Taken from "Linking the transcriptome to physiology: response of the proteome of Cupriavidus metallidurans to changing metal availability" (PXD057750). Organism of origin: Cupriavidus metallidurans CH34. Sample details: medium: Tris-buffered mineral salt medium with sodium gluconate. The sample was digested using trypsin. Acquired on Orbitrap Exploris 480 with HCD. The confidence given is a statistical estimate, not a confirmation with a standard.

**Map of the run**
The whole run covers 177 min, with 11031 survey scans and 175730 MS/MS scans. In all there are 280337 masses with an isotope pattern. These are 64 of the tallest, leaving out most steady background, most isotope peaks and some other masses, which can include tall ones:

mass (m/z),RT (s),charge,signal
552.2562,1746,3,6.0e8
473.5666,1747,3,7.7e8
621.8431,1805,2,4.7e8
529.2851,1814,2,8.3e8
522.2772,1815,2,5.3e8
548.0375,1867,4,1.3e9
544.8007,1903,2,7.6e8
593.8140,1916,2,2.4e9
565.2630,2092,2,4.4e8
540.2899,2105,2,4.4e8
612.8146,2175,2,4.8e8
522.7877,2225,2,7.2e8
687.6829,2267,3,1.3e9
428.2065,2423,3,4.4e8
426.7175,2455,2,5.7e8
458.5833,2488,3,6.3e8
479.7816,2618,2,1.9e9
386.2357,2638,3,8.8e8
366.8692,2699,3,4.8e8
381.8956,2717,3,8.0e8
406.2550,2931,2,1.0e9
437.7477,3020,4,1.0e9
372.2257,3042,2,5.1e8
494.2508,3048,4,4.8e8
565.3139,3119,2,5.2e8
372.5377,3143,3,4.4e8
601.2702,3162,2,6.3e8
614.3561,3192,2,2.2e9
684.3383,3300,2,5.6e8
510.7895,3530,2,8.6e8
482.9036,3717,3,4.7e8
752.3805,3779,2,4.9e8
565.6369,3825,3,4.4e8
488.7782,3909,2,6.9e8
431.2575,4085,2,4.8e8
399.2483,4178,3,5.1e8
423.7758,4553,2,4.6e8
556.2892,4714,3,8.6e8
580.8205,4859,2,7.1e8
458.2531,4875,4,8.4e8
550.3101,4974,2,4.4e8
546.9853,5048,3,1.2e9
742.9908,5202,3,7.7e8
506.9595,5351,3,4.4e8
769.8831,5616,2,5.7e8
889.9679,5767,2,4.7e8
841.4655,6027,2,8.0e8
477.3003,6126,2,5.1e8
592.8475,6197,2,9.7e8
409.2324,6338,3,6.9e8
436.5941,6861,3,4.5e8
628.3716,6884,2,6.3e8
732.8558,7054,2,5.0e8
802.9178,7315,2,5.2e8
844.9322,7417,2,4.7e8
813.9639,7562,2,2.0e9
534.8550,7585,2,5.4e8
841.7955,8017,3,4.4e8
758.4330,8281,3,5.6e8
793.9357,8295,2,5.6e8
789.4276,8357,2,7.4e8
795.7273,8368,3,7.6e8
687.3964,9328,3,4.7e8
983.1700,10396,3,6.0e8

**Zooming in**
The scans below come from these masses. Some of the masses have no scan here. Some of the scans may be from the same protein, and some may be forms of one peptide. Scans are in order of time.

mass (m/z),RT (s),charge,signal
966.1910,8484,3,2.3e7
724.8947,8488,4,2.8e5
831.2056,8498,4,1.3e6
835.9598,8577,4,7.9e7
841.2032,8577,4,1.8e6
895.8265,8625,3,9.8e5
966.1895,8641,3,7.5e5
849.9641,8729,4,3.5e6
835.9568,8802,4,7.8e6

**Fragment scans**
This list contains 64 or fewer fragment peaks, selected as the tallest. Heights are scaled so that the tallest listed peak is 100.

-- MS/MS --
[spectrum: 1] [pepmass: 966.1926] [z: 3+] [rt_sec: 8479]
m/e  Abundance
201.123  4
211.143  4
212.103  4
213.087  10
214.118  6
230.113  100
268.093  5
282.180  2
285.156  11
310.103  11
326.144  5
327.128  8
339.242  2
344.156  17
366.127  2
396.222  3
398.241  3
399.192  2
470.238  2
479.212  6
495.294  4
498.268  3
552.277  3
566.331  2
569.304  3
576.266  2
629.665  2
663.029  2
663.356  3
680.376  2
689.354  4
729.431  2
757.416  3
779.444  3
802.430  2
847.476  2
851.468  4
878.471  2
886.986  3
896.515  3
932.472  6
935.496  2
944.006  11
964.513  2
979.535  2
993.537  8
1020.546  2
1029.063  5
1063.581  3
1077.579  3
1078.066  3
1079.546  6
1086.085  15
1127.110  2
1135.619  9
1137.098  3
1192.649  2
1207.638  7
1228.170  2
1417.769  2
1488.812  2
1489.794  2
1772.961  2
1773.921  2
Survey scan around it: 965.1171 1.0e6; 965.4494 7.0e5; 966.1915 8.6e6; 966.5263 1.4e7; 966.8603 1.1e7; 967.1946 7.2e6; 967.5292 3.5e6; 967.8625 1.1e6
Call: LSYDPIKDFKPIANVANVANVIAVNPN
Estimated confidence: 99%
From: Extra-cytoplasmic Solute Receptor protein (bug, Q1LR19)
Labelled peaks: 230.113 (y(2)); 344.156 (y(3)); 1086.085 (b(20)++); 944.006 (b(17)++); 285.156 (internal ANV); 213.087 (y(2)-NH3); 1135.619 (b(21)++); 993.537 (b(18)++); 327.128 (y(3)-NH3); 1207.638 (b(10)); 932.472 (b(8)); 479.212 (b(4)); 214.118 (internal NV); 1079.546 (b(9)); 326.144 (y(3)-H2O); 1029.063 (b(19)++); 212.103 (y(2)-H2O); 201.123 (b(2)); 211.143 (internal PI); 495.294 (internal PIANV); 689.354 (b(6)); 851.468 (b(15)++); 886.986 (b(16)++); 396.222 (internal PIAN); 398.241 (internal IANV); 1077.579 (b(20)-NH3++); 282.180 (internal PIA); 576.266 (b(5)); 366.127 (internal SYD); 729.431 (internal PIKDFK); 1020.546 (b(19)-NH3++); 1127.110 (b(21)-NH3++); 566.331 (internal PIANVA); 339.242 (internal PIK); 1417.769 (b(12)); 1772.961 (b(16)); 935.496 (b(17)-NH3++); 1488.812 (b(13)); 878.471 (b(16)-NH3++)

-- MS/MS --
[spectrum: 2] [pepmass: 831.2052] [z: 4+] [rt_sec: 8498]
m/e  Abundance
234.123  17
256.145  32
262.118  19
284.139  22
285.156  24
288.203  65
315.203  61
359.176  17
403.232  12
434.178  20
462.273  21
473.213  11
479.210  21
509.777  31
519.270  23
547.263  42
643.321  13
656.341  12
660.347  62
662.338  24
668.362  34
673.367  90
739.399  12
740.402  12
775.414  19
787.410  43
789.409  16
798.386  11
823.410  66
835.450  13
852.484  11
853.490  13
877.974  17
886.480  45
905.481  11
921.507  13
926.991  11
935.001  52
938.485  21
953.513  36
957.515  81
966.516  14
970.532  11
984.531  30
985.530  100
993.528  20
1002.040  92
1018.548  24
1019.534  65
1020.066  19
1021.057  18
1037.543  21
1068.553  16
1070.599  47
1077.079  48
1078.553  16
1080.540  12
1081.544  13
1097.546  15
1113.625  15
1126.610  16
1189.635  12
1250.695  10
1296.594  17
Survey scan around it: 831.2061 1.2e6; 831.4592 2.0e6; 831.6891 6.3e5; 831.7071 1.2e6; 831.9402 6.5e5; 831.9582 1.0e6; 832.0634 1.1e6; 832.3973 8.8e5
Call: unknown

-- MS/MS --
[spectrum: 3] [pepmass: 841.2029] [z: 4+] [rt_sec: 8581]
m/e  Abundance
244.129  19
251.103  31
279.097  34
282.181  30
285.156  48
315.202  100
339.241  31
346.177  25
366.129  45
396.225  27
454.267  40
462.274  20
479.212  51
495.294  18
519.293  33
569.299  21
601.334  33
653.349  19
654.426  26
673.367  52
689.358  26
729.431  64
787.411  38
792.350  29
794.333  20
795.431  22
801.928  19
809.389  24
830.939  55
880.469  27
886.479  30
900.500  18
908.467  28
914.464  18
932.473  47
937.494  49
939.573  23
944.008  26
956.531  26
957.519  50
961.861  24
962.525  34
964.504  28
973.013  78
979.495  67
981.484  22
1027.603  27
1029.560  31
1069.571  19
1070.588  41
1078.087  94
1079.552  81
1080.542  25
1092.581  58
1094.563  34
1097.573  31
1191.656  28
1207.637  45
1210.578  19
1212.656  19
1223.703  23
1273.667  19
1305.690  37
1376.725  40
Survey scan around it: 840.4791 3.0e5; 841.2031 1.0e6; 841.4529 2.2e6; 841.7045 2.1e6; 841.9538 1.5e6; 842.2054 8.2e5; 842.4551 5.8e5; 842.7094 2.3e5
Call: no reliable match

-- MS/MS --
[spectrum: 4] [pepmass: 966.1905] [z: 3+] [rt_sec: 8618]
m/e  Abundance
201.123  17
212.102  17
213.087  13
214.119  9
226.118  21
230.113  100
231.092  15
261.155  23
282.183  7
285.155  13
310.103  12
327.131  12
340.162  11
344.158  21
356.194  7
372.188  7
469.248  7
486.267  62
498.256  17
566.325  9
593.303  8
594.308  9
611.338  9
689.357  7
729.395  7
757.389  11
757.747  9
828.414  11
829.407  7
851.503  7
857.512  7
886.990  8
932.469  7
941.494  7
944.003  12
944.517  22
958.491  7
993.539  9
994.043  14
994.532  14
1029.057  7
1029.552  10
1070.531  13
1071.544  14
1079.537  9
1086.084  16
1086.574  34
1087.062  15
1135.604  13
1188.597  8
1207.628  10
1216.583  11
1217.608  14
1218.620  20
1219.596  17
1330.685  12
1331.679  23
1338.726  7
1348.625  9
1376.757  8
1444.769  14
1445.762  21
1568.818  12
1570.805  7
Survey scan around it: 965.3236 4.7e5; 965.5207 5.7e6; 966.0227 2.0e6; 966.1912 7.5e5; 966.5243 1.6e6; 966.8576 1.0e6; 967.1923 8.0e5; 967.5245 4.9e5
Same precursor as scan 1, but 2 min later. The peaks in common include that scan's b(16)++, b(17)++, b(18)++, b(19)++, b(20)++, b(21)++, y(2) and y(3).
Call: LSYDPIKDFKPIANVANVANVIAVNPN
Estimated confidence: 99%
From: Extra-cytoplasmic Solute Receptor protein (bug, Q1LR19)
Labelled peaks: 230.113 (y(2)); 344.158 (y(3)); 201.123 (b(2)); 212.102 (y(2)-H2O); 1086.084 (b(20)++); 994.043 (b(18)++ 13C); 1135.604 (b(21)++); 213.087 (y(2)-NH3); 285.155 (internal ANV); 327.131 (y(3)-NH3); 944.003 (b(17)++); 1029.552 (b(19)++ 13C); 1207.628 (b(10)); 1079.537 (b(9)); 993.539 (b(18)++); 886.990 (b(16)++); 932.469 (b(8)); 689.357 (b(6)); 282.183 (internal PIA); 356.194 (internal ANVA); 1029.057 (b(19)++)

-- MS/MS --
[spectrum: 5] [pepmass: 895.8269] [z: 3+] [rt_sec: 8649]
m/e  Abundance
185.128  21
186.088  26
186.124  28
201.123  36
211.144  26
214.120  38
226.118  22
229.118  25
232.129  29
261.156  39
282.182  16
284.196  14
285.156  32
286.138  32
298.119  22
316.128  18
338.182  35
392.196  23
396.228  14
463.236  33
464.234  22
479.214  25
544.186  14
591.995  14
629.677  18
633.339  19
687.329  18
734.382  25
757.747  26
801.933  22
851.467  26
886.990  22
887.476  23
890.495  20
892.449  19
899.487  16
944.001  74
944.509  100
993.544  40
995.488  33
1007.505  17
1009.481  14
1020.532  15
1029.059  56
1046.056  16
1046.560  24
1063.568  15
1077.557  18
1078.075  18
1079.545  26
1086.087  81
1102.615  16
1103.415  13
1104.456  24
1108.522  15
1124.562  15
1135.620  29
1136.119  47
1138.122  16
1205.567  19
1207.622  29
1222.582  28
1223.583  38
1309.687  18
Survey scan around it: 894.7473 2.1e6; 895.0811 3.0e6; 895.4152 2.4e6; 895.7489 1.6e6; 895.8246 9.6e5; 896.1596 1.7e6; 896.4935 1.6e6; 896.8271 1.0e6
Relative to scan 4, this peptide measures about 211.09 Da lighter. Recurring here: scan 4's b(9), b(10), b(16)++, b(17)++, b(18)++, b(19)++, b(20)++ and b(21)++.
Call: LSYDPIKDFKPIANVANVANVIAVN
Estimated confidence: 99%
From: Extra-cytoplasmic Solute Receptor protein (bug, Q1LR19)
Labelled peaks: 944.509 (b(17)++ 13C); 1086.087 (b(20)++); 944.001 (b(17)++); 1029.059 (b(19)++); 1136.119 (b(21)++ 13C); 993.544 (b(18)++); 214.120 (y(2)-H2O); 201.123 (b(2)); 286.138 (y(3)-NH3); 285.156 (y(3)-H2O); 232.129 (y(2)); 1135.620 (b(21)++); 1207.622 (b(10)); 851.467 (b(15)++); 1079.545 (b(9)); 479.214 (b(4)); 801.933 (b(14)++); 886.990 (b(16)++); 1077.557 (b(20)-NH3++); 282.182 (internal PIA); 1020.532 (b(19)-NH3++); 396.228 (internal PIAN); 284.196 (internal VIA)

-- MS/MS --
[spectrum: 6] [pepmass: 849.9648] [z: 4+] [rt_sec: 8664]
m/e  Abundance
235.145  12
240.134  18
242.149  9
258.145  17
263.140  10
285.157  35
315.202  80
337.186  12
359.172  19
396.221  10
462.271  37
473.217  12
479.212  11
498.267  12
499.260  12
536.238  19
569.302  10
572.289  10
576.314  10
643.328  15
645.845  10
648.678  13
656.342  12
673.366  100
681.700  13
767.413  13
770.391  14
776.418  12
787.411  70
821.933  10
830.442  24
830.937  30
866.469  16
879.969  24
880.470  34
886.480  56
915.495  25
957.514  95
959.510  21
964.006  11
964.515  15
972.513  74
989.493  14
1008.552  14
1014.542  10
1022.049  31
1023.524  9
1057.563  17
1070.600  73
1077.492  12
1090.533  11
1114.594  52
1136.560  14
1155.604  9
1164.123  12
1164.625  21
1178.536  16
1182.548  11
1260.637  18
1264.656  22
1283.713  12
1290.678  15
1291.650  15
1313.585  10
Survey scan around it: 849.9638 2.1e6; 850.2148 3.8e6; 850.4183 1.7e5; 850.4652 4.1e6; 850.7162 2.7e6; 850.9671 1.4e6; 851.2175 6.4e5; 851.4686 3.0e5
Call: (+57.02)-LSYDPIKDFKPIANVANVANVIAVNPNFPAK
Estimated confidence: 50%
Other candidates: LSYDPIK(+57.02)DFKPIANVANVANVIAVNPNFPAK, 20%; another sequence or form, 30%
From: Extra-cytoplasmic Solute Receptor protein (bug, Q1LR19), if the peptide is right
Labelled peaks, taking the likeliest candidate: 673.366 (y(6)); 957.514 (y(9)); 315.202 (y(3)); 972.513 (b(17)++); 1070.600 (y(10)); 787.411 (y(7)); 886.480 (y(8)); 1114.594 (b(20)++); 462.271 (y(4)); 285.157 (internal ANV); 880.470 (b(15)++ 13C); 1022.049 (b(18)++); 830.937 (b(14)++ 13C); 915.495 (b(16)++); 830.442 (b(14)++); 879.969 (b(15)++); 1264.656 (b(10)); 1164.625 (b(21)++ 13C); 359.172 (internal PNF); 536.238 (b(4)); 240.134 (b(2)-H2O); 1057.563 (b(19)++); 258.145 (b(2)); 964.515 (b(17)-NH3++ 13C); 770.391 (y(7)-NH3); 989.493 (b(8)); 1136.560 (b(9)); 648.678 (b(17)+++); 681.700 (b(18)+++); 1164.123 (b(21)++); 656.342 (y(6)-NH3); 337.186 (y(6)++); 1283.713 (y(12)); 473.217 (internal NPNF); 776.418 (b(21)+++); 964.006 (b(17)-NH3++); 576.314 (y(5)); 821.933 (b(14)-NH3++); 396.221 (internal PIAN); 1155.604 (b(21)-NH3++)

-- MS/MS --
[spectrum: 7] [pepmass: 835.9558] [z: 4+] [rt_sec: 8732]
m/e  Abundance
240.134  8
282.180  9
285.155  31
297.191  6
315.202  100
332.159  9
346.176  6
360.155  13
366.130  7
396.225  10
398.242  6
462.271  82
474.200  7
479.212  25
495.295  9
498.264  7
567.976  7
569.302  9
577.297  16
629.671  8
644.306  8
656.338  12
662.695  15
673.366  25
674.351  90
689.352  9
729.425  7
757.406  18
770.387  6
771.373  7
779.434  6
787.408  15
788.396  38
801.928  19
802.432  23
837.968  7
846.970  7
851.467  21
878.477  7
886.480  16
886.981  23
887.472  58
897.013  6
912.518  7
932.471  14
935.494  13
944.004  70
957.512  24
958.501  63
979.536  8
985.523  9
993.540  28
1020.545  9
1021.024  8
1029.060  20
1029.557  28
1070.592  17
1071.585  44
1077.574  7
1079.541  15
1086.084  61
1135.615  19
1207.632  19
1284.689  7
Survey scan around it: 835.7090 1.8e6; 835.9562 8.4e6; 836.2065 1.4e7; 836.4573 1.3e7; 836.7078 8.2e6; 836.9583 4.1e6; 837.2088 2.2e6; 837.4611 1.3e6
Against scan 1, this peptide measures about 444.24 Da heavier. Shared peaks include scan 1's b(10), b(15)++, b(16)++, b(17)++, b(18)++, b(19)++, b(20)++ and b(21)++. Shifted by that mass: that scan's y(2) to 674.351 (y(6) here), y(3) to 788.396 (y(7) here).
Call: LSYDPIKDFKPIANVANVANVIAVNPN(+0.98)FPAK
Estimated confidence: 98%
From: Extra-cytoplasmic Solute Receptor protein (bug, Q1LR19)
Labelled peaks: 315.202 (y(3)); 674.351 (y(6)); 462.271 (y(4)); 944.004 (b(17)++); 958.501 (y(9)); 1086.084 (b(20)++); 887.472 (y(8)); 1071.585 (y(10)); 788.396 (y(7)); 285.155 (internal ANV); 1029.557 (b(19)++ 13C); 993.540 (b(18)++); 479.212 (b(4)); 802.432 (b(14)++ 13C); 886.981 (b(16)++); 851.467 (b(15)++); 1029.060 (b(19)++); 801.928 (b(14)++); 1135.615 (b(21)++); 1207.632 (b(10)); 757.406 (b(21)+++); 577.297 (y(5)); 662.695 (b(18)+++); 1079.541 (b(9)); 932.471 (b(8)); 360.155 (internal PN(+0.98)F); 935.494 (b(17)-NH3++); 396.225 (internal PIAN); 495.295 (internal PIANV); 689.352 (b(6)); 1020.545 (b(19)-NH3++); 282.180 (internal PIA); 629.671 (b(17)+++); 1077.574 (b(20)-NH3++); 878.477 (b(16)-NH3++); 1284.689 (y(12)); 474.200 (internal NPN(+0.98)F); 366.130 (internal SYD); 729.425 (internal PIKDFK); 771.373 (y(7)-NH3); 567.976 (b(15)+++); 297.191 (y(3)-H2O); 398.242 (internal IANV); 346.176 (b(3)-H2O)

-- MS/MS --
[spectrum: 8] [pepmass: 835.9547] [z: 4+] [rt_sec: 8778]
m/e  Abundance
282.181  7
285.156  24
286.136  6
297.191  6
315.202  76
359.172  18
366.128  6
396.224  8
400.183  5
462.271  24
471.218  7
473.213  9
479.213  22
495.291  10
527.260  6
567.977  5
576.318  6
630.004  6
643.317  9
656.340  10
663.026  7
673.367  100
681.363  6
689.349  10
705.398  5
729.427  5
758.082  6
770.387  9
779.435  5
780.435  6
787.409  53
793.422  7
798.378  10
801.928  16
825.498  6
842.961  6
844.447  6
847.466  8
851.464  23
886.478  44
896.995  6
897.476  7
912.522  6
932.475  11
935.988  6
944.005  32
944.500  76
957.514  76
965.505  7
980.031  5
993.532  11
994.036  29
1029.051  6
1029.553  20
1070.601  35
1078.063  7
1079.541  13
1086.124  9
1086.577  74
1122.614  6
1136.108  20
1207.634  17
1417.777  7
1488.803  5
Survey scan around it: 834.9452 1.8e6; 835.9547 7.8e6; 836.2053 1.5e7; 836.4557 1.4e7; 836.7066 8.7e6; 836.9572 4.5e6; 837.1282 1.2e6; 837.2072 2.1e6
The same precursor as scan 7. A modification may sit on another residue here, which would move the fragments between the two sites. The peaks in common include scan 7's b(8), b(9), b(10), b(14)++, b(15)++, b(15)+++, y(3) and y(4).
Call: LSYDPIKDFKPIANVAN(+0.98)VANVIAVNPNFPAK
Estimated confidence: 85%
Other candidates: LSYDPIKDFKPIANVANVAN(+0.98)VIAVNPNFPAK, 5%
From: Extra-cytoplasmic Solute Receptor protein (bug, Q1LR19)
Labelled peaks, taking the likeliest candidate: 673.367 (y(6)); 957.514 (y(9)); 944.500 (b(17)++); 315.202 (y(3)); 1086.577 (b(20)++); 787.409 (y(7)); 886.478 (y(8)); 1070.601 (y(10)); 994.036 (b(18)++); 462.271 (y(4)); 285.156 (internal ANV); 851.464 (b(15)++); 479.213 (b(4)); 1136.108 (b(21)++); 1029.553 (b(19)++); 359.172 (internal PNF); 1207.634 (b(10)); 801.928 (b(14)++); 1079.541 (b(9)); 932.475 (b(8)); 689.349 (b(6)); 656.340 (y(6)-NH3); 495.291 (internal PIANV); 473.213 (internal NPNF); 770.387 (y(7)-NH3); 396.224 (internal PIAN); 282.181 (internal PIA); 1078.063 (b(20)-NH3++); 1417.777 (b(12)); 793.422 (b(14)-NH3++); 663.026 (b(18)+++); 630.004 (b(17)+++); 842.961 (b(15)-NH3++); 935.988 (b(17)-NH3++); 297.191 (y(3)-H2O); 576.318 (y(5)); 366.128 (internal SYD); 527.260 (internal PNFPA); 729.427 (internal PIKDFK); 400.183 (internal NVAN(+0.98)); 1488.803 (b(13)); 567.977 (b(15)+++)

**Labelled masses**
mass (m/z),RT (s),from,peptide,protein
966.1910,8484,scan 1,LSYDPIKDFKPIANVANVANVIAVNPN,bug
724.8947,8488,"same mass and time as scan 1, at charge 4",LSYDPIKDFKPIANVANVANVIAVNPN,bug
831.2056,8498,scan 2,unassigned,-
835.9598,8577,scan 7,LSYDPIKDFKPIANVANVANVIAVNPN(+0.98)FPAK,bug
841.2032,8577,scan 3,unassigned,-
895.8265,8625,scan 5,LSYDPIKDFKPIANVANVANVIAVN,bug
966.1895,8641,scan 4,LSYDPIKDFKPIANVANVANVIAVNPN,bug
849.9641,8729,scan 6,(+57.02)-LSYDPIKDFKPIANVANVANVIAVNPNFPAK (only a guess),"bug, if the peptide is right"
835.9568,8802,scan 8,LSYDPIKDFKPIANVAN(+0.98)VANVIAVNPNFPAK (site uncertain),bug

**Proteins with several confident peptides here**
- Scans 1, 4, 5, 7 and 8: 3 peptides of Extra-cytoplasmic Solute Receptor protein (bug, Q1LR19). These scans cover residues 109-139 of its 326 residues. Scan 6 may belong here too.